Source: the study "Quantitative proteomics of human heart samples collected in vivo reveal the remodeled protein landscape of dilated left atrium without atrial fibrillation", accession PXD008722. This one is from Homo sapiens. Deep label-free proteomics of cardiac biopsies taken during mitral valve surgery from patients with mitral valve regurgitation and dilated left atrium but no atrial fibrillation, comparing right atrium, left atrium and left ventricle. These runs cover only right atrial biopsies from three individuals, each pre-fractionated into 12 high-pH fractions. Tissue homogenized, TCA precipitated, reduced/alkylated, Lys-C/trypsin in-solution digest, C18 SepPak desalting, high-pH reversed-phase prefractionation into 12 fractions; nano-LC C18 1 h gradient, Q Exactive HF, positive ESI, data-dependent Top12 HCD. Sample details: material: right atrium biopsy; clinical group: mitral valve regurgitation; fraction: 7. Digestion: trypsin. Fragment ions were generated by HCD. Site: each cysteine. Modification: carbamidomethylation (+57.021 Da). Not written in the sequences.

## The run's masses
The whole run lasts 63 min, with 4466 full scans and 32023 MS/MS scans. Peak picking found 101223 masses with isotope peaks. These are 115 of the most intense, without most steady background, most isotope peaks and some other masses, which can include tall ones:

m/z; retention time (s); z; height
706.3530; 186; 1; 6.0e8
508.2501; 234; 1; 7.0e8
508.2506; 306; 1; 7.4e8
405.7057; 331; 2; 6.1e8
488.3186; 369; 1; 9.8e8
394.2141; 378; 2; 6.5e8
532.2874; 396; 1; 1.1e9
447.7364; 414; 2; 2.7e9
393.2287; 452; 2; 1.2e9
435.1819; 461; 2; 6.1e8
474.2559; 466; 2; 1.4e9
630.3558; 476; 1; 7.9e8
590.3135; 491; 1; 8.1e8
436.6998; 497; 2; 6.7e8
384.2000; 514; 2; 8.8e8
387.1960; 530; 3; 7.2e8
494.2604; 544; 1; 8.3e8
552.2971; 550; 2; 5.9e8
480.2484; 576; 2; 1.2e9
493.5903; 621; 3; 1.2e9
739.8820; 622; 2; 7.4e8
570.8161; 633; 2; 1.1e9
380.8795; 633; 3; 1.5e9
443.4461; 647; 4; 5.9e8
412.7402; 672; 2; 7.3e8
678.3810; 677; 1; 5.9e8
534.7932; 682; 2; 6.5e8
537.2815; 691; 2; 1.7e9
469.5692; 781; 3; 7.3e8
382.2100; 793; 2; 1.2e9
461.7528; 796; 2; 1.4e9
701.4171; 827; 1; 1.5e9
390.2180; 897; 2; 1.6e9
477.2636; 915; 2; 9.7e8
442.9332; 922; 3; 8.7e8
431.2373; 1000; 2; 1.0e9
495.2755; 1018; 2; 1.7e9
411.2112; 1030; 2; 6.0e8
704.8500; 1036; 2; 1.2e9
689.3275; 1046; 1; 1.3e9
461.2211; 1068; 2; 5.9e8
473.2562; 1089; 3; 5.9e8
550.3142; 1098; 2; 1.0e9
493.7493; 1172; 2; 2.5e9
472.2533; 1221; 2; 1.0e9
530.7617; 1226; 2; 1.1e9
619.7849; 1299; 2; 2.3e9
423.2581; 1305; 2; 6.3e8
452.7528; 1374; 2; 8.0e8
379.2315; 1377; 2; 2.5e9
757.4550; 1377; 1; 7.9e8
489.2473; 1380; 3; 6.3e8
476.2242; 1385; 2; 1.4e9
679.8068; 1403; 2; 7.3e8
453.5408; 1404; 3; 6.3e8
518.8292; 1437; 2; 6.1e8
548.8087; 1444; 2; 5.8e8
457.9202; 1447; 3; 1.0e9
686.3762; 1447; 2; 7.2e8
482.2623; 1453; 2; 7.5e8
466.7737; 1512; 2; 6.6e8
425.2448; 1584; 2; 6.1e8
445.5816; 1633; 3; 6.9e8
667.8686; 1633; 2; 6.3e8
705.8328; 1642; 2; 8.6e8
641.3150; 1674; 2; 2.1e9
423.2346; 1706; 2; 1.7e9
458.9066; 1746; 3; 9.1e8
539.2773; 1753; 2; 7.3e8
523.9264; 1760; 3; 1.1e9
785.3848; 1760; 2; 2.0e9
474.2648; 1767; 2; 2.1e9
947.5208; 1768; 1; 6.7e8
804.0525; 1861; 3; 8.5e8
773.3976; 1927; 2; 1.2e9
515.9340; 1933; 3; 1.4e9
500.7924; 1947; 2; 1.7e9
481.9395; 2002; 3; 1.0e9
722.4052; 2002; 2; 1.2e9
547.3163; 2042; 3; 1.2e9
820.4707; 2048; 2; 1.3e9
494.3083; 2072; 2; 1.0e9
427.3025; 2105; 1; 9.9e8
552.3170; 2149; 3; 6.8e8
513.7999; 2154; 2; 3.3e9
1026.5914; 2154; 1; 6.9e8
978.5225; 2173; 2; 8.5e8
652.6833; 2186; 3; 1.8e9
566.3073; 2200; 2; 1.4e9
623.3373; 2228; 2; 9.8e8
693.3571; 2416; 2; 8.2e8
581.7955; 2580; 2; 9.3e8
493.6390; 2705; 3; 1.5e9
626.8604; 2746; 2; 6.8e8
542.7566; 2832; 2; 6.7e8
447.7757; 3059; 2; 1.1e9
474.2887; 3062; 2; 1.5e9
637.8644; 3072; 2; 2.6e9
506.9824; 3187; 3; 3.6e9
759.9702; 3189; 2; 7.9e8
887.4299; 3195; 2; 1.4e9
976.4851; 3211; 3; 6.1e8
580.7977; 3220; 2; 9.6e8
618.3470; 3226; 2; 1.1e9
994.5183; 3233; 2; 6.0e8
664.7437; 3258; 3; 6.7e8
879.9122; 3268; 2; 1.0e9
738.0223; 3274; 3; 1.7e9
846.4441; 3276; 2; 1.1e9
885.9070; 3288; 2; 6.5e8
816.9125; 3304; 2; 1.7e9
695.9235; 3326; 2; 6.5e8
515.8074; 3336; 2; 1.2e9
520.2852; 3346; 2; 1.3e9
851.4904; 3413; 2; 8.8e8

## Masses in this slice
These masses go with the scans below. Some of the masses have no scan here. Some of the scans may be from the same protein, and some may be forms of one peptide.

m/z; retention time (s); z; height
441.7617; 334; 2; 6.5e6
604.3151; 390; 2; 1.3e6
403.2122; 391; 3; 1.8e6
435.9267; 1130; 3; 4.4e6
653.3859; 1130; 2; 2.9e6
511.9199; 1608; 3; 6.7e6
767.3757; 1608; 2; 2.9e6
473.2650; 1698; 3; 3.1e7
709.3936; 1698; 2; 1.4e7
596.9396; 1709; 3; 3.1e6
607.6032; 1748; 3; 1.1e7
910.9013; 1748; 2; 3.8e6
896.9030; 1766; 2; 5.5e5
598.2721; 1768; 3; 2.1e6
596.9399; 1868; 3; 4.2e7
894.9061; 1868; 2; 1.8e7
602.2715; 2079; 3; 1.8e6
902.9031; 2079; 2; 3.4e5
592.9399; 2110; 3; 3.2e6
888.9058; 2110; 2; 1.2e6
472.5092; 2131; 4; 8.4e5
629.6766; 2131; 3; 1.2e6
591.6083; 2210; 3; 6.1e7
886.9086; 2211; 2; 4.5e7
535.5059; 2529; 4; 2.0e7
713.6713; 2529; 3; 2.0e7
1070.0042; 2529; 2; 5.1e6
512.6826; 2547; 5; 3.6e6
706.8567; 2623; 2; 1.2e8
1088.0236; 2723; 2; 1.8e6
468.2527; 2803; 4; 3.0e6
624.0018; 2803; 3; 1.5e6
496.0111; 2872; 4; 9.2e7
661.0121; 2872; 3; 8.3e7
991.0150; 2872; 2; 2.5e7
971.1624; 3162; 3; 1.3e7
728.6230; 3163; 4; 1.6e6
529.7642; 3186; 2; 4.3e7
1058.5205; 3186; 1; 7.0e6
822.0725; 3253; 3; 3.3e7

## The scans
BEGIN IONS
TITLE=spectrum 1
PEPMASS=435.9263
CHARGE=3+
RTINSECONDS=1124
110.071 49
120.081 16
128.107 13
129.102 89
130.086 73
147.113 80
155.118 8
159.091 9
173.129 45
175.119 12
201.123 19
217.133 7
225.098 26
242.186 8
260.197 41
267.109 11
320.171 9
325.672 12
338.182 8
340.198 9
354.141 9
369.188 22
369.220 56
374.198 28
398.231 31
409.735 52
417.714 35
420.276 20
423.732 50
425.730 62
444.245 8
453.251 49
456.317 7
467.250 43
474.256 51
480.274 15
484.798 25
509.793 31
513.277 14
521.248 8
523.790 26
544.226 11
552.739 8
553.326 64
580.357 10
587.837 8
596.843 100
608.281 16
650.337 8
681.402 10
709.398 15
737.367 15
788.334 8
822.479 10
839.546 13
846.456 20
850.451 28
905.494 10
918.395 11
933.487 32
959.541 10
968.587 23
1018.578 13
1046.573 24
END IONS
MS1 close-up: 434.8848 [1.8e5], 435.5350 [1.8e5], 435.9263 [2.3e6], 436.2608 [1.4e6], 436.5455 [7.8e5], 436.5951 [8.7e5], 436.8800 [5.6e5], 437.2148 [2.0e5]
Peak labels: 110.071: imm(H), 129.102: y1-H2O, 130.086: y1-NH3, 147.113: y1, 173.129: a2, 201.123: b2, 225.098: SH internal, 242.186: y2-H2O, 260.197: y2, 267.109: HE internal, 320.171: b3-H2O, 338.182: b3, 354.141: SHE internal, 369.220: y9^3, 398.231: y10^3, 420.276: y7^2, 425.730: b7^2, 456.317: y4, 474.256: b8^2, 484.798: y8^2, 513.277: EIRN internal, 523.790: b9^2, 553.326: y9^2, 587.837: y10-H2O^2, 596.843: y10^2, 839.546: y7, 850.451: b7, 968.587: y8, 1018.578: a9, 1046.573: b9
Peptide candidates:
  LSHEIRNPVIK, 0.99
From: Myomesin-3 (MYOM3, Q5VTT5)

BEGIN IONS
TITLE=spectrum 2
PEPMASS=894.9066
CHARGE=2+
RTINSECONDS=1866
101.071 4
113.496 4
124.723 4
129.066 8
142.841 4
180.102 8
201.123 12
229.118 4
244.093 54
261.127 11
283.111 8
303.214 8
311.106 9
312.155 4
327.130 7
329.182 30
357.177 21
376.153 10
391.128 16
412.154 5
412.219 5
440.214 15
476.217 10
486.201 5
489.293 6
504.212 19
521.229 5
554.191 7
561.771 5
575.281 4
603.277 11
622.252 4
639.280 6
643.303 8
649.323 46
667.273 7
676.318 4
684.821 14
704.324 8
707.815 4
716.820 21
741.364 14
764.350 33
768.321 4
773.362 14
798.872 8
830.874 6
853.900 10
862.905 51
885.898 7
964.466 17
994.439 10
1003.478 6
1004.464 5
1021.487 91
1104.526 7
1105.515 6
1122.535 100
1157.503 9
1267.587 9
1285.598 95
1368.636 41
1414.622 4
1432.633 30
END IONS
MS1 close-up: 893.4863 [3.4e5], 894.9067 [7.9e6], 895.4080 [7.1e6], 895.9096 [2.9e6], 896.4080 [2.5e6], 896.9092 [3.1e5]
Peak labels: 101.071: a2, 129.066: b2, 201.123: TV internal, 229.118: DI internal, 244.093: b3, 261.127: IM(+15.99) internal, 283.111: M(+15.99)Y-CO internal, 303.214: y2, 311.106: M(+15.99)Y internal, 329.182: a4, 357.177: b4, 376.153: DIM(+15.99) internal, 412.154: M(+15.99)YT internal, 440.214: b5-CH4SO, 476.217: a5, 486.201: b5-H2O, 489.293: y3, 504.212: b5, 561.771: y9^2, 603.277: b6-CH4SO, 639.280: a6, 643.303: y10^2, 649.323: y4, 667.273: b6, 684.821: y11-CH4SO^2, 704.324: b7-CH4SO, 707.815: y11-H2O^2, 716.820: y11^2, 741.364: y12-CH4SO^2, 764.350: y5, 768.321: b7, 773.362: y12^2, 798.872: y13-CH4SO^2, 830.874: y13^2, 862.905: precursor-CH4SO^2, 885.898: precursor-H2O^2, 964.466: y7, 1003.478: y8-H2O, 1004.464: y8-NH3, 1021.487: y8, 1104.526: y9-H2O, 1105.515: y9-NH3, 1122.535: y9, 1267.587: y10-H2O, 1285.598: y10, 1368.636: y11-CH4SO, 1414.622: y11-H2O, 1432.633: y11
Peptide candidates:
  GADIM(+15.99)YTGTVDCWRK, 0.99
From: ADP/ATP translocase 1 (SLC25A4, P12235) (or a close relative)

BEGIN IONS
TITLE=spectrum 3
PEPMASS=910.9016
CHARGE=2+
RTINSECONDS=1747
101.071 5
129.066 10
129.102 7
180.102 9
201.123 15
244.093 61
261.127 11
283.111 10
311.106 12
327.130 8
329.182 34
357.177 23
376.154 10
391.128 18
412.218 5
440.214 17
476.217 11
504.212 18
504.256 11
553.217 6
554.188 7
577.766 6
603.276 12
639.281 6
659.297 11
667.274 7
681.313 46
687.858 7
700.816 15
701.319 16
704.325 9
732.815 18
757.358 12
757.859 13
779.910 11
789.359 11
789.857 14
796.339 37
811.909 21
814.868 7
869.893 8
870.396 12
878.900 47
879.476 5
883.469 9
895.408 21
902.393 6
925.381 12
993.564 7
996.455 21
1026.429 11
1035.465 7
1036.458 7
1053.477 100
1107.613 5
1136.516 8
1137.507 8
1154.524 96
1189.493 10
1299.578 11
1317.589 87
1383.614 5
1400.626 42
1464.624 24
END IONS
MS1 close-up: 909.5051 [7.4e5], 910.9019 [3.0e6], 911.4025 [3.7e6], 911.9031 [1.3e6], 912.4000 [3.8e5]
Relative to scan 2, the neutral mass is about 31.99 Da heavier. Shared peaks include scan 2's b2, b3, b4, b5 and b6. Shifted by that mass: scan 2's y4 to 681.313, y5 to 796.339, y7 to 996.455, y8 to 1053.477, y9 to 1154.524.
Peak labels: 101.071: a2, 129.066: b2, 129.102: y1-H2O, 201.123: TV internal, 244.093: b3, 261.127: IM(+15.99) internal, 283.111: M(+15.99)Y-CO internal, 311.106: M(+15.99)Y internal, 329.182: a4, 357.177: b4, 376.154: DIM(+15.99) internal, 440.214: b5-CH4SO, 476.217: a5, 504.212: b5, 504.256: y3-NH3, 577.766: y9^2, 603.276: b6-CH4SO, 639.281: a6, 659.297: y10^2, 667.274: b6, 681.313: y4, 700.816: y11-CH4SO^2, 701.319: y11-CH4SO^2 M+1, 704.325: b7-CH4SO, 732.815: y11^2, 757.358: y12-CH4SO^2, 757.859: y12-CH4SO^2 M+1, 789.359: y12^2, 789.857: y12^2 M+1, 796.339: y5, 878.900: precursor-CH4SO^2, 895.408: y6, 902.393: precursor-NH3^2, 996.455: y7, 1035.465: y8-H2O, 1036.458: y8-NH3, 1053.477: y8, 1136.516: y9-H2O, 1137.507: y9-NH3, 1154.524: y9, 1299.578: y10-H2O, 1317.589: y10, 1400.626: y11-CH4SO, 1464.624: y11
Peptide candidates:
  GADIM(+15.99)YTGTVDCW(+31.99)RK, 0.90
From: ADP/ATP translocase 1 (SLC25A4, P12235) (or a close relative)

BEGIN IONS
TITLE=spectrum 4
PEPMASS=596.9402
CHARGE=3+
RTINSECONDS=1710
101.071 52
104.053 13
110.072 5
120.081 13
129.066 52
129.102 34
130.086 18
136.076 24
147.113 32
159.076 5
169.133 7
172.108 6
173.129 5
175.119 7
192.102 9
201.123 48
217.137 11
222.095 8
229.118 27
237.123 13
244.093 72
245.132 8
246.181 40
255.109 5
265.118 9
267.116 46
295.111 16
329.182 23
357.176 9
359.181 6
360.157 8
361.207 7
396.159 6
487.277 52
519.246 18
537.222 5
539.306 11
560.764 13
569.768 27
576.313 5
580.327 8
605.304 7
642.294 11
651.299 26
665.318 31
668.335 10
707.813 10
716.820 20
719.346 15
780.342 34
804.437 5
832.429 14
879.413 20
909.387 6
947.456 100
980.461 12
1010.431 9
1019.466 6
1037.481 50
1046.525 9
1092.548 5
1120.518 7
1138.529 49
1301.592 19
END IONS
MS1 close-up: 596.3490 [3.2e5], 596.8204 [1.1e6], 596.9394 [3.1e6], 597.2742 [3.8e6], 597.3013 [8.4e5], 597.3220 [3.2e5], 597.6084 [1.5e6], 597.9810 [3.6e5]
The same neutral mass as scan 2, at another charge, but 3 min earlier. A modification may sit on another residue here, which would move the fragments between the two sites. Recurring here: that scan's b2, b3, b4 and y11^2.
Peak labels: 101.071: a2, 104.053: imm(M), 129.066: b2, 129.102: y1-H2O, 130.086: y1-NH3, 136.076: imm(Y), 147.113: y1, 159.076: TG internal, 173.129: TV-CO internal, 201.123: TV internal, 217.137: IM-CO internal, 229.118: DI internal, 237.123: YT-CO internal, 244.093: b3, 245.132: IM internal, 265.118: YT internal, 267.116: MY-CO internal, 295.111: MY internal, 329.182: a4, 357.176: b4, 359.181: W(+15.99)R internal, 360.157: DIM internal, 396.159: MYT internal, 487.277: y3-H2O, 519.246: y8^2, 560.764: y9-H2O^2, 569.768: y9^2, 642.294: y10-H2O^2, 651.299: y10^2, 665.318: y4, 707.813: y11-H2O^2, 716.820: y11^2, 780.342: y5, 879.413: y6, 980.461: y7, 1019.466: y8-H2O, 1037.481: y8, 1120.518: y9-H2O, 1138.529: y9, 1301.592: y10
Peptide candidates:
  GADIMYTGTVDCW(+15.99)RK, 0.75
From: ADP/ATP translocase 1 (SLC25A4, P12235) (or a close relative), if the peptide is right

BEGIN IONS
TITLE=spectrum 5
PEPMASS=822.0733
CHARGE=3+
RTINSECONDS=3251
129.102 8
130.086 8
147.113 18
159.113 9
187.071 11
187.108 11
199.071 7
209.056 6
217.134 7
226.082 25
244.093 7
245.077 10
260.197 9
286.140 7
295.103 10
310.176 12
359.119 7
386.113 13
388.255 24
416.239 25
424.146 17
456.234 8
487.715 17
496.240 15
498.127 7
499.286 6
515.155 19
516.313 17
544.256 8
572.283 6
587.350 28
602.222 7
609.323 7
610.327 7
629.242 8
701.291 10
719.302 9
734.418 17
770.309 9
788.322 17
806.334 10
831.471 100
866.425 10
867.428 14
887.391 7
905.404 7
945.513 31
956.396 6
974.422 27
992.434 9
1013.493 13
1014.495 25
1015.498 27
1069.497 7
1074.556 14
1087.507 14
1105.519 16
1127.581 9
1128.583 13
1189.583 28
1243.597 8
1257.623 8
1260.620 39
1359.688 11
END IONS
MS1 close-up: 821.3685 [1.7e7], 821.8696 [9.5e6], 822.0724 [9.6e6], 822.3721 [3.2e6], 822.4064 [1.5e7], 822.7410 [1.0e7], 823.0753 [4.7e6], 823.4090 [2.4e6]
Peak labels: no assignments
Peptide candidates: not identified

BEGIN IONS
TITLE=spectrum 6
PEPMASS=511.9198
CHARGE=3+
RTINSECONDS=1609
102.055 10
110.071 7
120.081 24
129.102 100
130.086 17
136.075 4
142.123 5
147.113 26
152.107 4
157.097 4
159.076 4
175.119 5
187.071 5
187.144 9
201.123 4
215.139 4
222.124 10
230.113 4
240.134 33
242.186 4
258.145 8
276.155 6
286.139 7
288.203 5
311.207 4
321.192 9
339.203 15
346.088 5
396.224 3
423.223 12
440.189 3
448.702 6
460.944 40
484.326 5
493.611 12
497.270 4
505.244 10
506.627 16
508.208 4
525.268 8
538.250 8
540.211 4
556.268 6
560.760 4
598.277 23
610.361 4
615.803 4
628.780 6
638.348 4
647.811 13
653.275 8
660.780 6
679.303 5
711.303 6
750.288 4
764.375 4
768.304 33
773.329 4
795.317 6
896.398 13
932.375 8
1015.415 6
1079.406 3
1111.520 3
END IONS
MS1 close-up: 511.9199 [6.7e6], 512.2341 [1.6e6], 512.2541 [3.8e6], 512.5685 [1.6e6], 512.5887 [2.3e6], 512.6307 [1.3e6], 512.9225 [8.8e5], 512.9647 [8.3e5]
Peak labels: 102.055: imm(E), 120.081: imm(F), 129.102: y1-H2O, 130.086: y1-NH3, 147.113: y1, 157.097: VG internal, 159.076: GE-CO internal, 187.071: GE internal, 222.124: b2-H2O, 240.134: b2, 242.186: LK internal, 258.145: y2-H2O, 276.155: y2, 286.139: VGE internal, 311.207: a3, 321.192: b3-H2O, 339.203: b3, 346.088: DDD internal, 396.224: b4, 423.223: y3, 440.189: y7-NH3^2, 448.702: y7^2, 497.270: a5, 505.244: y8^2, 525.268: b5, 538.250: y4, 556.268: b10^2, 560.760: y9-H2O^2, 598.277: y10^2, 638.348: b6, 647.811: y11^2, 653.275: y5, 750.288: y6-H2O, 768.304: y6, 896.398: y7, 1111.520: b10
Peptide candidates:
  (-17.03)-QKVGELKDDDFEK, 0.99
From: Dual specificity mitogen-activated protein kinase kinase 1 (MAP2K1, Q02750)

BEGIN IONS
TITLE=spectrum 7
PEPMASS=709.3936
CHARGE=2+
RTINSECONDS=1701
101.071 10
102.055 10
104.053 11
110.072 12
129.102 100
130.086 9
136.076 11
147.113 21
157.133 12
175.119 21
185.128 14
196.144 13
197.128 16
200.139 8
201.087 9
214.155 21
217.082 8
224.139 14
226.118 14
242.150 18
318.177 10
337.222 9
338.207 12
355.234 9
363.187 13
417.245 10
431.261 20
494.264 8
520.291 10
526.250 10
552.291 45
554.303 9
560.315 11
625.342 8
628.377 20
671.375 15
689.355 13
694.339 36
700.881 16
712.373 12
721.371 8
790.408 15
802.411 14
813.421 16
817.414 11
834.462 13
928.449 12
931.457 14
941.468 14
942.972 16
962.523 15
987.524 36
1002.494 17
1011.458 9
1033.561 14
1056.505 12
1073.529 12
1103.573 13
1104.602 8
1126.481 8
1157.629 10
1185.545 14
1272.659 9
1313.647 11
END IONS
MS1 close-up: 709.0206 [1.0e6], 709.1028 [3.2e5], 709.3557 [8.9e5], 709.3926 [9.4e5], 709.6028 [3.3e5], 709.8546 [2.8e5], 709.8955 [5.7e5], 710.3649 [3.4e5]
Peak labels: 102.055: imm(E), 129.102: y1-H2O, 130.086: y1-NH3, 147.113: y1, 318.177: y3, 431.261: y4, 494.264: b8^2, 628.377: b5, 700.881: precursor-NH3^2, 790.408: y7, 987.524: b8, 1157.629: b10
Peptide candidates:
  RKTEIPFDLGNK, 0.90
From: Myomesin-3 (MYOM3, Q5VTT5)

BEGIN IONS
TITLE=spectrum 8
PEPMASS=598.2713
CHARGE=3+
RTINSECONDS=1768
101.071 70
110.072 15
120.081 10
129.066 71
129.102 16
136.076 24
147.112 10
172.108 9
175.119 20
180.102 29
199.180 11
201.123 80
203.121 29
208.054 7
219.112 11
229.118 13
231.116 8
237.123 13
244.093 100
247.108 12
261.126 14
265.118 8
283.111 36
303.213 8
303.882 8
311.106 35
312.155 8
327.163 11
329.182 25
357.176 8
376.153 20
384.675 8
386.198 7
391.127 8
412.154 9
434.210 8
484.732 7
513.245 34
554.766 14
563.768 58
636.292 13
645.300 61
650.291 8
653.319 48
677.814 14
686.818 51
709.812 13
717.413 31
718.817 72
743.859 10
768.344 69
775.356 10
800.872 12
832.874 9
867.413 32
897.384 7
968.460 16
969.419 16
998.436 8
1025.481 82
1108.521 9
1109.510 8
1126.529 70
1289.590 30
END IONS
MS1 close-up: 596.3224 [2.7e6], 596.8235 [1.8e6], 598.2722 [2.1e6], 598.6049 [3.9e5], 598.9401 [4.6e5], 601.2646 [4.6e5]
Compared with scan 2, this peptide measures about 3.99 Da heavier. Shared peaks include that scan's b2, b3, b4 and y2. Shifted by that mass, divided by the ion's charge: that scan's y4 to 653.319, y5 to 768.344, y7 to 968.460, y9 to 1126.529, y9^2 to 563.768.
Peak labels: 101.071: a2, 129.066: b2, 129.102: y1-H2O, 136.076: imm(Y), 147.112: y1, 201.123: TV internal, 229.118: DI internal, 237.123: YT-CO internal, 244.093: b3, 247.108: YT-H2O internal, 261.126: IM(+15.99) internal, 265.118: YT internal, 283.111: M(+15.99)Y-CO internal, 303.213: y2, 311.106: M(+15.99)Y internal, 327.163: y4^2, 329.182: a4, 357.176: b4, 376.153: DIM(+15.99) internal, 384.675: y5^2, 412.154: M(+15.99)YT internal, 434.210: y6^2, 484.732: y7^2, 513.245: y8^2, 554.766: y9-H2O^2, 563.768: y9^2, 636.292: y4-NH3, 645.300: y10^2, 653.319: y4, 686.818: y11-CH4SO^2, 709.812: y11-H2O^2, 718.817: y11^2, 768.344: y5, 775.356: y12^2, 800.872: y13-CH4SO^2, 832.874: y13^2, 867.413: y6, 968.460: y7, 1108.521: y9-H2O, 1109.510: y9-NH3, 1126.529: y9, 1289.590: y10
Peptide candidates:
  GADIM(+15.99)YTGTVDCW(+3.99)RK, 0.90
From: ADP/ATP translocase 1 (SLC25A4, P12235) (or a close relative)

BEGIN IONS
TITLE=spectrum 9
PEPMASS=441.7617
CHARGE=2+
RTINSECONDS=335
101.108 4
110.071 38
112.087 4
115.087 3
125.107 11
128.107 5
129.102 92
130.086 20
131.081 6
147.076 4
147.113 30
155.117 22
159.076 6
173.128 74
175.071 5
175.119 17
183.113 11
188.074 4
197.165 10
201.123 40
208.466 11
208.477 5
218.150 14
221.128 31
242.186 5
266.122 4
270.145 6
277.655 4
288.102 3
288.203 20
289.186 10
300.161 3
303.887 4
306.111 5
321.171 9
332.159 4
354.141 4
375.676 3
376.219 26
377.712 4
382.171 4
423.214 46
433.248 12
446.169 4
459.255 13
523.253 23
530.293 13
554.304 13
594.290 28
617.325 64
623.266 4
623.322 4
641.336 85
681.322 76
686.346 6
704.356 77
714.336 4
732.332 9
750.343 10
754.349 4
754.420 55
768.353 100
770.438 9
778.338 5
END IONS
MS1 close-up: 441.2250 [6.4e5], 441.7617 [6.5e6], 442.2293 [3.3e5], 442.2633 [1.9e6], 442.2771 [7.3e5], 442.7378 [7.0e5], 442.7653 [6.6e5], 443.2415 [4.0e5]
Peak labels: 101.108: a1, 110.071: imm(H), 112.087: imm(R-NH3), 175.119: y1, 242.186: b2, 277.655: y4^2, 288.203: y2, 321.171: y5^2, 354.141: SHE internal, 377.712: y6^2, 433.248: precursor-NH3^2, 554.304: y4, 623.322: y5-H2O, 641.336: y5, 754.420: y6
Peptide candidates:
  KLSHEIR, 0.95
From: Myomesin-3 (MYOM3, Q5VTT5)

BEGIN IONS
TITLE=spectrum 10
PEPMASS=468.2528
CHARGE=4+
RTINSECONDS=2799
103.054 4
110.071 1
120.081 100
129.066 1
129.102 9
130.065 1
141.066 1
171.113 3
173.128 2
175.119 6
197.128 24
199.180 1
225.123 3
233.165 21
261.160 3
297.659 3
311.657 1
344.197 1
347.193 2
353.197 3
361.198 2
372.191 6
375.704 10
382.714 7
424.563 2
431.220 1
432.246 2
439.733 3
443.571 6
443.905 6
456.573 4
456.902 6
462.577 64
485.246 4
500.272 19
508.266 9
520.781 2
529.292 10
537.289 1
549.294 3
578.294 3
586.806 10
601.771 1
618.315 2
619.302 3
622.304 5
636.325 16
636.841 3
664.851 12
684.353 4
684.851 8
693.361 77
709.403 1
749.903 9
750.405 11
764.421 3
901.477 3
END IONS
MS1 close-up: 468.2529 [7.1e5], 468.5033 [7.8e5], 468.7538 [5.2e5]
Peak labels: 110.071: imm(H), 120.081: imm(F), 171.113: LG internal, 175.119: y1, 197.128: a2, 225.123: b2, 233.165: LF-CO internal, 261.160: LF internal, 344.197: a3, 353.197: y7^3, 361.198: y2, 372.191: b3, 382.714: y5^2, 424.563: y9^3, 443.571: y10^3, 443.905: y10^3 M+1, 462.577: y11^3, 500.272: y12^3, 508.266: y3, 520.781: y7-NH3^2, 529.292: y7^2, 537.289: DRHK internal, 549.294: y13^3, 578.294: y8-NH3^2, 586.806: y8^2, 618.315: y4-H2O, 619.302: y4-NH3, 636.325: y4, 664.851: y10^2, 684.353: y11-H2O^2, 684.851: y11-NH3^2, 693.361: y11^2, 749.903: y12^2, 750.405: y12^2 M+1, 764.421: y5, 901.477: y6
Peptide candidates:
  (-17.03)-QLFLGGVDRHKQFWR, 0.99
From: ADP/ATP translocase 1 (SLC25A4, P12235)

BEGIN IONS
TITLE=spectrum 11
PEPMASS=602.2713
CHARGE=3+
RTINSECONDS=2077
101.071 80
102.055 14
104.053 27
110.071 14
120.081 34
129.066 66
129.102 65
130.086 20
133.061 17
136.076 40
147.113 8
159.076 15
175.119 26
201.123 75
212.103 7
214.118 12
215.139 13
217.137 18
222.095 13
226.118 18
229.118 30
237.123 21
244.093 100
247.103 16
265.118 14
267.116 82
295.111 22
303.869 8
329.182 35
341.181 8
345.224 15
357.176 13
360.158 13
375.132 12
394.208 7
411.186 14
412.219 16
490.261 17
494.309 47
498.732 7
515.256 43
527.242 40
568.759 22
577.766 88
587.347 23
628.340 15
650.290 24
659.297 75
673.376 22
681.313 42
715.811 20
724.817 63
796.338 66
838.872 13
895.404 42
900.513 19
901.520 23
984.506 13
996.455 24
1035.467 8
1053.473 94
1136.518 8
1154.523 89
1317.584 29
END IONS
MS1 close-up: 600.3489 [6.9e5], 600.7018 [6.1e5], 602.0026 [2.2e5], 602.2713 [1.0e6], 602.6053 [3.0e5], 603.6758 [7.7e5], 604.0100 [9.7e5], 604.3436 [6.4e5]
Relative to scan 3, this peptide measures about 16.00 Da lighter. Recurring here: scan 3's y5, y6, y7, y8, y9, y9^2, y10 and y10^2. Moved by the same mass, divided by the ion's charge: scan 3's y11^2 to 724.817.
Peak labels: 101.071: a2, 104.053: imm(M), 129.066: b2, 129.102: y1-H2O, 130.086: y1-NH3, 136.076: imm(Y), 147.113: y1, 159.076: TG internal, 201.123: TV internal, 229.118: DI internal, 237.123: YT-CO internal, 244.093: b3, 265.118: YT internal, 267.116: MY-CO internal, 295.111: MY internal, 329.182: a4, 357.176: b4, 360.158: DIM internal, 375.132: VDC internal, 498.732: y7^2, 527.242: y8^2, 568.759: y9-H2O^2, 577.766: y9^2, 650.290: y10-H2O^2, 659.297: y10^2, 681.313: y4, 715.811: y11-H2O^2, 724.817: y11^2, 796.338: y5, 838.872: y13^2, 895.404: y6, 996.455: y7, 1035.467: y8-H2O, 1053.473: y8, 1136.518: y9-H2O, 1154.523: y9, 1317.584: y10
Peptide candidates:
  GADIMYTGTVDCW(+31.99)RK, 0.90
From: ADP/ATP translocase 1 (SLC25A4, P12235) (or a close relative)

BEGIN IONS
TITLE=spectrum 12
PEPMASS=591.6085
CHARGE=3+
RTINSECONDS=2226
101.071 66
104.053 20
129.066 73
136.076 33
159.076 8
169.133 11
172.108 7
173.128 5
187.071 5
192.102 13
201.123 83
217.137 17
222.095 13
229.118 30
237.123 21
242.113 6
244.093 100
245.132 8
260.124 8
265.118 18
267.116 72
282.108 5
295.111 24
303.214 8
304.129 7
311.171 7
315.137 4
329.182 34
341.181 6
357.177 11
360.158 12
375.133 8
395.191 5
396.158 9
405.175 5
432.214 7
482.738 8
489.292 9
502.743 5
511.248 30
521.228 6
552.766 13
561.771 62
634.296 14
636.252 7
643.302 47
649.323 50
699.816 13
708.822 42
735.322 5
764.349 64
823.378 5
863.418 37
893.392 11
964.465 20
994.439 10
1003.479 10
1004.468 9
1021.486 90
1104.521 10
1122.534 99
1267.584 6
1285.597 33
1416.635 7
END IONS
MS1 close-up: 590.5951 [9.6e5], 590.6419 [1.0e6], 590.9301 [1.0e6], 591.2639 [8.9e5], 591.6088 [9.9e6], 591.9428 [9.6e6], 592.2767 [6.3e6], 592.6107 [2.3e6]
Relative to scan 2, the neutral mass is about 15.99 Da lighter. Recurring here: scan 2's y4, y5, y7, y8, y9, y9^2, y10 and y10^2. Moved by the same mass, divided by the ion's charge: scan 2's y11 to 1416.635, y11^2 to 708.822.
Peak labels: 101.071: a2, 104.053: imm(M), 129.066: b2, 136.076: imm(Y), 159.076: TG internal, 173.128: TV-CO internal, 187.071: AD internal, 201.123: TV internal, 217.137: IM-CO internal, 229.118: DI internal, 237.123: YT-CO internal, 242.113: TGT-H2O internal, 244.093: b3, 245.132: IM internal, 260.124: TGT internal, 265.118: YT internal, 267.116: MY-CO internal, 295.111: MY internal, 303.214: y2, 329.182: a4, 357.177: b4, 360.158: DIM internal, 375.133: VDC internal, 396.158: MYT internal, 432.214: y6^2, 482.738: y7^2, 489.292: y3, 511.248: y8^2, 552.766: y9-H2O^2, 561.771: y9^2, 634.296: y10-H2O^2, 643.302: y10^2, 649.323: y4, 699.816: y11-H2O^2, 708.822: y11^2, 764.349: y5, 863.418: y6, 964.465: y7, 1003.479: y8-H2O, 1004.468: y8-NH3, 1021.486: y8, 1104.521: y9-H2O, 1122.534: y9, 1267.584: y10-H2O, 1285.597: y10, 1416.635: y11
Peptide candidates:
  GADIMYTGTVDCWRK, 0.99
From: ADP/ATP translocase 1 (SLC25A4, P12235) (or a close relative)

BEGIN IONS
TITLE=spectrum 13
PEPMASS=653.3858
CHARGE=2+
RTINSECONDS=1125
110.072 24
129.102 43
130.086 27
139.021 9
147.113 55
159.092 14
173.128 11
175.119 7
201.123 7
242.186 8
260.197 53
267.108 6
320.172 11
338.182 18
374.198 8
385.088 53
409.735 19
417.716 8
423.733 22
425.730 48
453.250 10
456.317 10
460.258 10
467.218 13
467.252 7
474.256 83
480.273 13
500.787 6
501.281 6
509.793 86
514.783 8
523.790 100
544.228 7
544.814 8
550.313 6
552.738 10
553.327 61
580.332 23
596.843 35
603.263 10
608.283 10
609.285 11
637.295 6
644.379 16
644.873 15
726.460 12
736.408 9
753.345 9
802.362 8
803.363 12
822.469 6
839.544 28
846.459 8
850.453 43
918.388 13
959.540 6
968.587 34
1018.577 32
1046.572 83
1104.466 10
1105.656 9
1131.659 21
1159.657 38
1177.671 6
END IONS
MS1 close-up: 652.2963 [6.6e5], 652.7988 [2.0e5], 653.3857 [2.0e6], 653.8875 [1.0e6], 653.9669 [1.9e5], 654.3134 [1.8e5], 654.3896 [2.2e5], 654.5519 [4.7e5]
The same neutral mass as scan 1, at another charge and at about the same time. Recurring here: that scan's b9^2, y1, y2, y4, y7, y8, y9^2 and y10^2.
Peak labels: 110.072: imm(H), 129.102: y1-H2O, 130.086: y1-NH3, 147.113: y1, 173.128: a2, 201.123: b2, 242.186: y2-H2O, 260.197: y2, 267.108: HE internal, 320.172: b3-H2O, 338.182: b3, 425.730: b7^2, 456.317: y4, 474.256: b8^2, 514.783: b9-H2O^2, 523.790: b9^2, 544.814: y9-NH3^2, 553.327: y9^2, 580.332: b10^2, 596.843: y10^2, 644.379: precursor-H2O^2, 644.873: precursor-NH3^2, 726.460: y6, 736.408: b6, 839.544: y7, 850.453: b7, 968.587: y8, 1018.577: a9, 1046.572: b9, 1131.659: a10, 1159.657: b10
Peptide candidates:
  LSHEIRNPVIK, 0.99
From: Myomesin-3 (MYOM3, Q5VTT5)

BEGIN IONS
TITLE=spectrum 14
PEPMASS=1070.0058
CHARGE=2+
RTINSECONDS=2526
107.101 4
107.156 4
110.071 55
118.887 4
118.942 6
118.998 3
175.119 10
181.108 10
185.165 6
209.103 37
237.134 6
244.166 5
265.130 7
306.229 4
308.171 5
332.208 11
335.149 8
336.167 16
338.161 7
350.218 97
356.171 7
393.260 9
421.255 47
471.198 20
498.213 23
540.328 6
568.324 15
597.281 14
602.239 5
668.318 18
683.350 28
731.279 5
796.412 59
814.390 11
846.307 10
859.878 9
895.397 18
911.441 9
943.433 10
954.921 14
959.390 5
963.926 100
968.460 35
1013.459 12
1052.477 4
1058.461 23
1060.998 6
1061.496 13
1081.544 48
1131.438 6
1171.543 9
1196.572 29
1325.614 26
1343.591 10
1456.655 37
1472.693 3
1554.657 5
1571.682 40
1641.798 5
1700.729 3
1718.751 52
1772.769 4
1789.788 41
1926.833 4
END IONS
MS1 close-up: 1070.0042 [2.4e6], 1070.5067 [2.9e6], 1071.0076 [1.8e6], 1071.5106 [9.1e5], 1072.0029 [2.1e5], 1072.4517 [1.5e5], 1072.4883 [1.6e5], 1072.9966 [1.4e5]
Peak labels: 110.071: imm(H), 175.119: y1, 181.108: HA-CO internal, 185.165: a2, 209.103: HA internal, 237.134: VH internal, 308.171: VHA internal, 332.208: b3-H2O, 335.149: y2, 350.218: b3, 356.171: HAF internal, 393.260: a4, 421.255: b4, 471.198: HAFD internal, 498.213: y3, 540.328: a5, 568.324: b5, 597.281: y4, 668.318: y5, 683.350: b6, 796.412: y6, 814.390: b7, 859.878: y14^2, 895.397: y15^2, 911.441: y7, 943.433: b8, 954.921: y16-H2O^2, 963.926: y16^2, 968.460: y8, 1013.459: y17^2, 1058.461: b9, 1060.998: precursor-H2O^2, 1061.496: precursor-NH3^2, 1081.544: y9, 1171.543: b10, 1196.572: y10, 1325.614: y11, 1343.591: b12, 1456.655: y12, 1554.657: y13-NH3, 1571.682: y13, 1641.798: b15, 1700.729: y14-H2O, 1718.751: y14, 1772.769: y15-NH3, 1789.788: y15, 1926.833: y16
Peptide candidates:
  IVHAFDMEDLGDKAVYCR, 0.99
From: CDGSH iron-sulfur domain-containing protein 1 (CISD1, Q9NZ45)

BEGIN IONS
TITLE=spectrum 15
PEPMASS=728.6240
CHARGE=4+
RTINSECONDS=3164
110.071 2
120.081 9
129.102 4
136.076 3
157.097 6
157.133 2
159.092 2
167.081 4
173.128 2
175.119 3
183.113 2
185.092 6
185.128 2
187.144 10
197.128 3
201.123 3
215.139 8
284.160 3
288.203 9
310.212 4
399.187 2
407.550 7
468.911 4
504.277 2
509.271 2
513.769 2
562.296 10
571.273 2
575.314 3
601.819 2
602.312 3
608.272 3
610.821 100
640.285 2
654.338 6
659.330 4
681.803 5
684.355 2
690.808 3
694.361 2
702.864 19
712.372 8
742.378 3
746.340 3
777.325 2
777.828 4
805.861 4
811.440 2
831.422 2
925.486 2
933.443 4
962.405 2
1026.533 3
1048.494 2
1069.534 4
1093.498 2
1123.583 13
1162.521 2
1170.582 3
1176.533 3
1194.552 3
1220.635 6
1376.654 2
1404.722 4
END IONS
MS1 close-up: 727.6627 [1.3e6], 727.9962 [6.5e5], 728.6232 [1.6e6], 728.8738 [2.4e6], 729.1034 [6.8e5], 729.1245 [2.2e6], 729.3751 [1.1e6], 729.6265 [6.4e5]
Peak labels: 110.071: imm(H), 120.081: imm(F), 157.097: PS-CO internal, 167.081: PS-H2O internal, 173.128: IS-CO internal, 175.119: y1, 183.113: IS-H2O internal, 185.092: PS internal, 187.144: a2, 197.128: b2-H2O, 201.123: IS internal, 215.139: b2, 288.203: y2, 310.212: b3-H2O, 407.550: y11^3, 468.911: y13^3, 504.277: y4, 509.271: PPTNV internal, 513.769: y9^2, 562.296: y10^2, 575.314: y5, 601.819: y11-H2O^2, 602.312: y11-NH3^2, 610.821: y11^2, 654.338: y12^2, 684.355: b7-H2O, 694.361: y6-H2O, 702.864: y13^2, 712.372: y6, 811.440: y7, 831.422: b8-H2O, 925.486: y8, 1026.533: y9, 1093.498: b10, 1123.583: y10, 1176.533: b11-H2O, 1194.552: b11, 1220.635: y11, 1376.654: b13-H2O, 1404.722: y13
Peptide candidates:
  ITISTDAFEDTVTIPSPPTNVHASEIR, 0.99
From: Myomesin-3 (MYOM3, Q5VTT5)

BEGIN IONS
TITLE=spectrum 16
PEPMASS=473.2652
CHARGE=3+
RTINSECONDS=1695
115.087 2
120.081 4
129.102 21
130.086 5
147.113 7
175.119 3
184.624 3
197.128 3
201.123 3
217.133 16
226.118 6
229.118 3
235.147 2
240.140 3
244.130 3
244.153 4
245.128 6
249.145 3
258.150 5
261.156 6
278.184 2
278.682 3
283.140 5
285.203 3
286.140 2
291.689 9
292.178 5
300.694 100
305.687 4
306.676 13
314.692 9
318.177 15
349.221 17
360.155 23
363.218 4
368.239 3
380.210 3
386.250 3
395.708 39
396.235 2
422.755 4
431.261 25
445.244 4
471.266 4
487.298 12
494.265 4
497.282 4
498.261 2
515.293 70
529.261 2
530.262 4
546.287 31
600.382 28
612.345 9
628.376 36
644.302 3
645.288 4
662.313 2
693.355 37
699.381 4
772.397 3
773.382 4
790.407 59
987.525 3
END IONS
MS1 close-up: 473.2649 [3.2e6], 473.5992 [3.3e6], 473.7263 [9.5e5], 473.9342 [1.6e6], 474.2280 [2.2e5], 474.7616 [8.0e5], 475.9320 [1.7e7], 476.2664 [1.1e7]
The same neutral mass as scan 7, in a different charge state and at about the same time. The peaks in common include that scan's b5, b8, b8^2, y1, y3, y4 and y7.
Peak labels: 120.081: imm(F), 129.102: y1-H2O, 130.086: y1-NH3, 147.113: y1, 184.624: b3-H2O^2, 201.123: DL-CO internal, 217.133: PF-CO internal, 229.118: DL internal, 244.130: y2-NH3, 245.128: PF internal, 249.145: b4-H2O^2, 258.150: b4^2, 261.156: y2, 285.203: b2, 286.140: DLG internal, 305.687: b5-H2O^2, 314.692: b5^2, 318.177: y3, 360.155: PFD internal, 363.218: b6^2, 368.239: b3-H2O, 386.250: b3, 395.708: y7^2, 431.261: y4, 487.298: a4, 494.265: b8^2, 497.282: b4-H2O, 498.261: b4-NH3, 515.293: b4, 529.261: y5-NH3, 530.262: PFDLG internal, 546.287: y5, 600.382: a5, 628.376: b5, 644.302: PFDLGN internal, 693.355: y6, 772.397: y7-H2O, 773.382: y7-NH3, 790.407: y7, 987.525: b8
Peptide candidates:
  RKTEIPFDLGNK, 0.99
From: Myomesin-3 (MYOM3, Q5VTT5)

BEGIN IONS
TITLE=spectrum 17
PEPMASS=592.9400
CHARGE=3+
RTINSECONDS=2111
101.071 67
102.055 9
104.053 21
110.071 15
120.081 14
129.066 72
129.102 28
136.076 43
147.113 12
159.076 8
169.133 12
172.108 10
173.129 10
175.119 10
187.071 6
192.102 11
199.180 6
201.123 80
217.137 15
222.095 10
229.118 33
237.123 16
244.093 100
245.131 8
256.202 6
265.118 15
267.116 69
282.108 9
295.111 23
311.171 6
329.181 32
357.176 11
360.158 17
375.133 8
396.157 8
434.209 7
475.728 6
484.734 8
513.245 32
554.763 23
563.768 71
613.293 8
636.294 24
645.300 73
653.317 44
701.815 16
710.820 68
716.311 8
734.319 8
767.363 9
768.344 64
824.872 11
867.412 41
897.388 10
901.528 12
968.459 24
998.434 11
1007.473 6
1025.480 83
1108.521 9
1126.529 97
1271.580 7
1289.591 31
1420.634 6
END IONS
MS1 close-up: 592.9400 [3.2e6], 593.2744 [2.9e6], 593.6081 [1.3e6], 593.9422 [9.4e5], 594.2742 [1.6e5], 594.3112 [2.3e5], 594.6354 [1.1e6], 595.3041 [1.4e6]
Against scan 12, the neutral mass is about 3.99 Da heavier. Recurring here: scan 12's b2, b3 and b4. Moved by the same mass, divided by the ion's charge: that scan's y4 to 653.317, y5 to 768.344, y6 to 867.412, y6^2 to 434.209, y7 to 968.459.
Peak labels: 101.071: a2, 104.053: imm(M), 129.066: b2, 129.102: y1-H2O, 136.076: imm(Y), 147.113: y1, 159.076: TG internal, 173.129: TV-CO internal, 187.071: AD internal, 201.123: TV internal, 217.137: IM-CO internal, 229.118: DI internal, 237.123: YT-CO internal, 244.093: b3, 245.131: IM internal, 265.118: YT internal, 267.116: MY-CO internal, 295.111: MY internal, 329.181: a4, 357.176: b4, 360.158: DIM internal, 375.133: VDC internal, 396.157: MYT internal, 434.209: y6^2, 475.728: y7-H2O^2, 484.734: y7^2, 513.245: y8^2, 554.763: y9-H2O^2, 563.768: y9^2, 636.294: y4-NH3, 645.300: y10^2, 653.317: y4, 701.815: y11-H2O^2, 710.820: y11^2, 734.319: b7-H2O, 767.363: y12^2, 768.344: y5, 824.872: y13^2, 867.412: y6, 968.459: y7, 1007.473: y8-H2O, 1025.480: y8, 1108.521: y9-H2O, 1126.529: y9, 1271.580: y10-H2O, 1289.591: y10, 1420.634: y11
Peptide candidates:
  GADIMYTGTVDCW(+3.99)RK, 0.90
From: ADP/ATP translocase 1 (SLC25A4, P12235) (or a close relative)

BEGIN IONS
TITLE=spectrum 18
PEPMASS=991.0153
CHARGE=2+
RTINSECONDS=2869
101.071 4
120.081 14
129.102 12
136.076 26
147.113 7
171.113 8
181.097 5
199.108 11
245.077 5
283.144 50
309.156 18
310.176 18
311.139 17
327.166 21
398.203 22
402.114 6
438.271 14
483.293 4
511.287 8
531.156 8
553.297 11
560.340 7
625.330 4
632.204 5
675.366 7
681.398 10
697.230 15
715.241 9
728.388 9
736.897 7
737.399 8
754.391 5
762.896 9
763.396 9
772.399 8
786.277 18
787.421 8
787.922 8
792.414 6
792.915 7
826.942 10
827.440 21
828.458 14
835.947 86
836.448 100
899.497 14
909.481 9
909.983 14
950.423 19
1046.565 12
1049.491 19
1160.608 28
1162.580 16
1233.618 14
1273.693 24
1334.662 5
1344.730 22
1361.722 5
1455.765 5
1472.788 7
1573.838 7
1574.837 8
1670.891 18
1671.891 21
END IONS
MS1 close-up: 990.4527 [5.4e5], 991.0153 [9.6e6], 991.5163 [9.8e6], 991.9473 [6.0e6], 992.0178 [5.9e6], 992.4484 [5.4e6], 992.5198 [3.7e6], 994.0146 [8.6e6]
Peak labels: 101.071: imm(Q), 120.081: imm(F), 129.102: y1-H2O, 136.076: imm(Y), 147.113: y1, 171.113: PT-CO internal, 181.097: PT-H2O internal, 199.108: PT internal, 283.144: a2, 309.156: PTQ-H2O internal, 310.176: y2, 311.139: b2, 327.166: PTQ internal, 398.203: PTQA internal, 438.271: y3, 511.287: PTQAL internal, 553.297: y4, 625.330: PTQALN internal, 681.398: y5, 728.388: y12-NH3^2, 736.897: y12^2, 737.399: y12^2 M+1, 787.421: y13^2, 787.922: y13^2 M+1, 826.942: y14-H2O^2, 828.458: y6, 835.947: y14^2, 836.448: y14^2 M+1, 899.497: y7, 909.481: y15^2, 909.983: y15^2 M+1, 1046.565: y8, 1160.608: y9, 1273.693: y10, 1344.730: y11, 1455.765: y12-NH3, 1472.788: y12, 1573.838: y13, 1574.837: y13 M+1, 1670.891: y14, 1671.891: y14 M+1
Peptide candidates:
  YFPTQALNFAFKDKYK, 0.99
From: ADP/ATP translocase 1 (SLC25A4, P12235) (or a close relative)

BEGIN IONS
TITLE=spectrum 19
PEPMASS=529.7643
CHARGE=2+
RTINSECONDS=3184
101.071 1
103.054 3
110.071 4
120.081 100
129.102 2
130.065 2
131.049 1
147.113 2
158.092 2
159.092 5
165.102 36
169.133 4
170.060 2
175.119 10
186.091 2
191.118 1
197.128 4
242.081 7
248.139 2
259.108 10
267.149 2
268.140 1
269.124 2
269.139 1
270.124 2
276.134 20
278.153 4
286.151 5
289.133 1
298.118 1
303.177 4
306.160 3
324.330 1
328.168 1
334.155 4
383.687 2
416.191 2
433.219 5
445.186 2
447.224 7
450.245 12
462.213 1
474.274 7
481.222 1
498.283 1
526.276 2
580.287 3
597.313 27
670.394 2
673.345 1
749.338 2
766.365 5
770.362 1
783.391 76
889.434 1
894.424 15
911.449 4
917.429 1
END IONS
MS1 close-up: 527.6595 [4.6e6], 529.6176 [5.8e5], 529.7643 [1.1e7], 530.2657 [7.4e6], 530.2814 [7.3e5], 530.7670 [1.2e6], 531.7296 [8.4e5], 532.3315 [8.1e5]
Peak labels: 101.071: imm(Q), 120.081: imm(F), 158.092: y1-NH3, 159.092: imm(W), 175.119: y1, 248.139: a2, 259.108: b2-NH3, 276.134: b2, 286.151: y2-NH3, 303.177: y2, 306.160: WF-CO internal, 334.155: WF internal, 383.687: y5-NH3^2, 433.219: y3-NH3, 445.186: b3-NH3, 450.245: y3, 462.213: b3, 481.222: WFF internal, 580.287: y4-NH3, 597.313: y4, 766.365: y5-NH3, 783.391: y5, 894.424: y6-NH3, 911.449: y6
Peptide candidates:
  FQWFFQR, 0.99
From: Myomesin-3 (MYOM3, Q5VTT5)

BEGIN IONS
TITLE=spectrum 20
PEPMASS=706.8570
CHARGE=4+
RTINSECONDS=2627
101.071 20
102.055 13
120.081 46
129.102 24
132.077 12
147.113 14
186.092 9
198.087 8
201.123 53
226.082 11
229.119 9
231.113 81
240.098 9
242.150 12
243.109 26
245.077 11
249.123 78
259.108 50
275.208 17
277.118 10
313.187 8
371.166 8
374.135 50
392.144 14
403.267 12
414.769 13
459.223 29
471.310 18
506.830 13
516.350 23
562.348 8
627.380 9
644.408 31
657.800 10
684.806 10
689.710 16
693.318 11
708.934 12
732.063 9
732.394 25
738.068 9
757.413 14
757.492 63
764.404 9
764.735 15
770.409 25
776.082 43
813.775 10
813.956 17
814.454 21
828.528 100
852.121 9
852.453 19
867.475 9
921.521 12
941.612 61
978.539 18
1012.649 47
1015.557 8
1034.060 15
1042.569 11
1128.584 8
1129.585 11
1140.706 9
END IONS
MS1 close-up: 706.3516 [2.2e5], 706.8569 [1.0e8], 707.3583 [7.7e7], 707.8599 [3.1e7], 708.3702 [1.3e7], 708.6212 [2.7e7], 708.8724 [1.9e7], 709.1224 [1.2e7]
Peak labels: no assignments
Peptide candidates: no reliable match

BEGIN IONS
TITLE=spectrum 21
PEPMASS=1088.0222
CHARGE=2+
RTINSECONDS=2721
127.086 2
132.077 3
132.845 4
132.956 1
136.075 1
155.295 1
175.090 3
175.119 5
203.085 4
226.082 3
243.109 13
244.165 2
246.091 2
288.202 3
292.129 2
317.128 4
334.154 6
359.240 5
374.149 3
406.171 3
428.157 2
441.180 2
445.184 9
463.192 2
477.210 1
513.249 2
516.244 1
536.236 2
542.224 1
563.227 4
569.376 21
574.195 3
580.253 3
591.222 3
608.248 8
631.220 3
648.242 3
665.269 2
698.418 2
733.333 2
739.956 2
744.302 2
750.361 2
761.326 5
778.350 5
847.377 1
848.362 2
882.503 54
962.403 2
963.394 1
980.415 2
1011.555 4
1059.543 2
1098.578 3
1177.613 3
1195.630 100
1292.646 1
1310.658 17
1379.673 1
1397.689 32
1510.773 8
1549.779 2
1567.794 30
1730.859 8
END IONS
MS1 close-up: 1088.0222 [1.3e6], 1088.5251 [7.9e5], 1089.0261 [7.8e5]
Peak labels: 136.075: imm(Y), 175.090: a2, 175.119: y1, 203.085: b2, 243.109: NQ internal, 246.091: MN internal, 288.202: y2, 292.129: QY internal, 317.128: b3, 359.240: y3, 374.149: MNQ internal, 406.171: NQY internal, 428.157: b4-NH3, 445.184: b4, 463.192: NQYG internal, 569.376: y5, 580.253: a5, 591.222: b5-NH3, 608.248: b5, 648.242: b6-NH3, 665.269: b6, 698.418: y6, 750.361: a7, 761.326: b7-NH3, 778.350: b7, 847.377: b8-H2O, 848.362: b8-NH3, 882.503: y8, 962.403: b9-H2O, 963.394: b9-NH3, 980.415: b9, 1011.555: y9, 1098.578: y10, 1177.613: y11-H2O, 1195.630: y11, 1292.646: y12-H2O, 1310.658: y12, 1379.673: y13-H2O, 1397.689: y13, 1510.773: y14, 1549.779: y15-H2O, 1567.794: y15, 1730.859: y16
Peptide candidates:
  AMNQYGLSDPSEPSEPIALR, 0.99
From: Myomesin-3 (MYOM3, Q5VTT5)

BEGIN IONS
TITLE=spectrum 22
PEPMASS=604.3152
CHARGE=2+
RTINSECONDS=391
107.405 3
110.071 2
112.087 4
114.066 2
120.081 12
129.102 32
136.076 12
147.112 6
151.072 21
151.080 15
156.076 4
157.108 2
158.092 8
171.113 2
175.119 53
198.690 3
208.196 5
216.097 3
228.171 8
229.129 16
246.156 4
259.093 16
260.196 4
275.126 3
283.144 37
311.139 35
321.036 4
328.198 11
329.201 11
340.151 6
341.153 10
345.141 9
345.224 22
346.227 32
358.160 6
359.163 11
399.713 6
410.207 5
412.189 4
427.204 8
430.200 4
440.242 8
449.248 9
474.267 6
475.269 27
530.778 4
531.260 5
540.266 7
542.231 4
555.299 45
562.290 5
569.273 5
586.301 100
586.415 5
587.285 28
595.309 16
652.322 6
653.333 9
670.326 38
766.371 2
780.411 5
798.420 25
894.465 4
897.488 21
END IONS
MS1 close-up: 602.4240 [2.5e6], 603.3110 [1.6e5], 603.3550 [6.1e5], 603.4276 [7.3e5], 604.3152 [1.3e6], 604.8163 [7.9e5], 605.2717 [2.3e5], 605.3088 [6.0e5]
Peak labels: 110.071: imm(H), 112.087: imm(R-NH3), 120.081: imm(F), 129.102: y1-H2O, 136.076: imm(Y), 147.112: y1, 283.144: a2, 311.139: b2, 399.713: y6^2, 410.207: b3, 440.242: y7-H2O^2, 449.248: y7^2, 530.778: y8^2, 531.260: b8^2, 555.299: y4, 595.309: precursor-H2O^2, 653.333: b5, 670.326: y5, 780.411: y6-H2O, 798.420: y6, 897.488: y7
Peptide candidates:
  FYVKDHRN(+0.98)K, 0.95
From: CDGSH iron-sulfur domain-containing protein 1 (CISD1, Q9NZ45)

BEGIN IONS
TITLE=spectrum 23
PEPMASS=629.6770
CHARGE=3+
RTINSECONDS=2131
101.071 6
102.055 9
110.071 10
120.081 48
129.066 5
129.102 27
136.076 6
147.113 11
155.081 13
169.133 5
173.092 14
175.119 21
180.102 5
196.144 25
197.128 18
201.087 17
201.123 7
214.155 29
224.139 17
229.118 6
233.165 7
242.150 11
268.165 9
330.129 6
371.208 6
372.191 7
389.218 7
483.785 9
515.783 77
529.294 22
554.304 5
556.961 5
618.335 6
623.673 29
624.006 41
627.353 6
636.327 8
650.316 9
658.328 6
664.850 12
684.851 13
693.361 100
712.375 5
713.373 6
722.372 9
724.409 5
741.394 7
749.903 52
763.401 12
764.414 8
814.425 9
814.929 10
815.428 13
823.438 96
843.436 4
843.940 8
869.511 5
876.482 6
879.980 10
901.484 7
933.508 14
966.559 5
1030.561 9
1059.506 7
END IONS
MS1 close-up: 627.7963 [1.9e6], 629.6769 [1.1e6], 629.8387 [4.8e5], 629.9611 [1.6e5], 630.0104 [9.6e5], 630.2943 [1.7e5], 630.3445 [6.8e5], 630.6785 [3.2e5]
Relative to scan 10, the neutral mass is about 17.03 Da heavier. Shared peaks include scan 10's y1, y4, y5, y6, y7^2, y10^2, y11^2 and y12^2. Shifted by that mass: that scan's b2 to 242.150, b3 to 389.218.
Peak labels: 101.071: a1, 110.071: imm(H), 120.081: imm(F), 175.119: y1, 214.155: a2, 224.139: b2-H2O, 242.150: b2, 371.208: b3-H2O, 372.191: b3-NH3, 389.218: b3, 529.294: y7^2, 623.673: precursor-H2O^3, 624.006: precursor-NH3^3, 636.327: y4, 664.850: y10^2, 684.851: y11-NH3^2, 693.361: y11^2, 741.394: y12-NH3^2, 749.903: y12^2, 764.414: y5, 814.425: y13-H2O^2, 814.929: y13-NH3^2, 815.428: y13-NH3^2 M+1, 823.438: y13^2, 879.980: y14^2, 901.484: y6
Peptide candidates:
  QLFLGGVDRHKQFWR, 0.99
From: ADP/ATP translocase 1 (SLC25A4, P12235)
Probably mixed in: LDPGLIM(+15.99)EQVK, charge 2, m/z 629.84; its peaks: 147.113: y1, 229.118: b2, 650.316: y5, 763.401: y6, 876.482: y7, 933.508: y8, 1030.561: y9

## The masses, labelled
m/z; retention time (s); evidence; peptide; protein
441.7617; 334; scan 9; KLSHEIR; MYOM3
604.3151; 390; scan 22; FYVKDHRN(+0.98)K; CISD1
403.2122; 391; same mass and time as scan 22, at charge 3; FYVKDHRN(+0.98)K; CISD1
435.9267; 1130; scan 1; LSHEIRNPVIK; MYOM3
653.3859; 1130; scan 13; LSHEIRNPVIK; MYOM3
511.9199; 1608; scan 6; (-17.03)-QKVGELKDDDFEK; MAP2K1
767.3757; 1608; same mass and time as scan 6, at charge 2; (-17.03)-QKVGELKDDDFEK; MAP2K1
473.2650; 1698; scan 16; RKTEIPFDLGNK; MYOM3
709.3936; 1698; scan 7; RKTEIPFDLGNK; MYOM3
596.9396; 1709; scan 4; GADIMYTGTVDCW(+15.99)RK (uncertain); SLC25A4 (or a close relative), if the peptide is right
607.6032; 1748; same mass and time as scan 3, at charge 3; GADIM(+15.99)YTGTVDCW(+31.99)RK; SLC25A4 (or a close relative)
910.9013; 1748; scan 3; GADIM(+15.99)YTGTVDCW(+31.99)RK; SLC25A4 (or a close relative)
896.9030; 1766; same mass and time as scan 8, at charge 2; GADIM(+15.99)YTGTVDCW(+3.99)RK; SLC25A4 (or a close relative)
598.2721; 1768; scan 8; GADIM(+15.99)YTGTVDCW(+3.99)RK; SLC25A4 (or a close relative)
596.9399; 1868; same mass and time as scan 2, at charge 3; GADIM(+15.99)YTGTVDCWRK; SLC25A4 (or a close relative)
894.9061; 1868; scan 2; GADIM(+15.99)YTGTVDCWRK; SLC25A4 (or a close relative)
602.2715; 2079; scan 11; GADIMYTGTVDCW(+31.99)RK; SLC25A4 (or a close relative)
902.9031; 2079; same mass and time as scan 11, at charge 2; GADIMYTGTVDCW(+31.99)RK; SLC25A4 (or a close relative)
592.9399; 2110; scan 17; GADIMYTGTVDCW(+3.99)RK; SLC25A4 (or a close relative)
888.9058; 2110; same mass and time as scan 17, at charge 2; GADIMYTGTVDCW(+3.99)RK; SLC25A4 (or a close relative)
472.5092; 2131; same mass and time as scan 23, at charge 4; QLFLGGVDRHKQFWR; SLC25A4
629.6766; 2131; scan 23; QLFLGGVDRHKQFWR; SLC25A4
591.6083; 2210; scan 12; GADIMYTGTVDCWRK; SLC25A4 (or a close relative)
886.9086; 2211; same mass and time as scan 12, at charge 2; GADIMYTGTVDCWRK; SLC25A4 (or a close relative)
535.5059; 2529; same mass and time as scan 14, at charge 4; IVHAFDMEDLGDKAVYCR; CISD1
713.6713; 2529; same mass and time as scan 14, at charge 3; IVHAFDMEDLGDKAVYCR; CISD1
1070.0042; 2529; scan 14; IVHAFDMEDLGDKAVYCR; CISD1
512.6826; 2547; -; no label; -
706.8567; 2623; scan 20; no label; -
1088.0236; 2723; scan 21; AMNQYGLSDPSEPSEPIALR; MYOM3
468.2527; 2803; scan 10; (-17.03)-QLFLGGVDRHKQFWR; SLC25A4
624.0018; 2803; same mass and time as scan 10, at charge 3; (-17.03)-QLFLGGVDRHKQFWR; SLC25A4
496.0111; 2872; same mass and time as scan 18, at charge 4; YFPTQALNFAFKDKYK; SLC25A4 (or a close relative)
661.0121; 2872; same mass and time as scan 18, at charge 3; YFPTQALNFAFKDKYK; SLC25A4 (or a close relative)
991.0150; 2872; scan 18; YFPTQALNFAFKDKYK; SLC25A4 (or a close relative)
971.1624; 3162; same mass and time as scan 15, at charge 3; ITISTDAFEDTVTIPSPPTNVHASEIR; MYOM3
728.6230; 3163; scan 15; ITISTDAFEDTVTIPSPPTNVHASEIR; MYOM3
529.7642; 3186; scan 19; FQWFFQR; MYOM3
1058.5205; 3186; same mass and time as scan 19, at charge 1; FQWFFQR; MYOM3
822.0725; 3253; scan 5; no label; -

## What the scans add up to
- Scans 1, 7, 9, 13, 15, 16, 19 and 21: 6 peptides of Myomesin-3 (MYOM3, Q5VTT5). These scans cover residues 475-513, 577-596, 996-1007 and 1151-1157 of its 1437 residues.
- Scans 2, 3, 8, 10, 11, 12, 17, 18 and 23: 3 peptides of ADP/ATP translocase 1 (SLC25A4, P12235). These scans cover residues 81-111 and 246-260 of its 298 residues. 2 of the peptides could also come from a close relative. Scan 4 may belong here too.
- Scans 14 and 22: 2 peptides of CDGSH iron-sulfur domain-containing protein 1 (CISD1, Q9NZ45). These scans cover residues 34-42 and 56-73 of its 108 residues.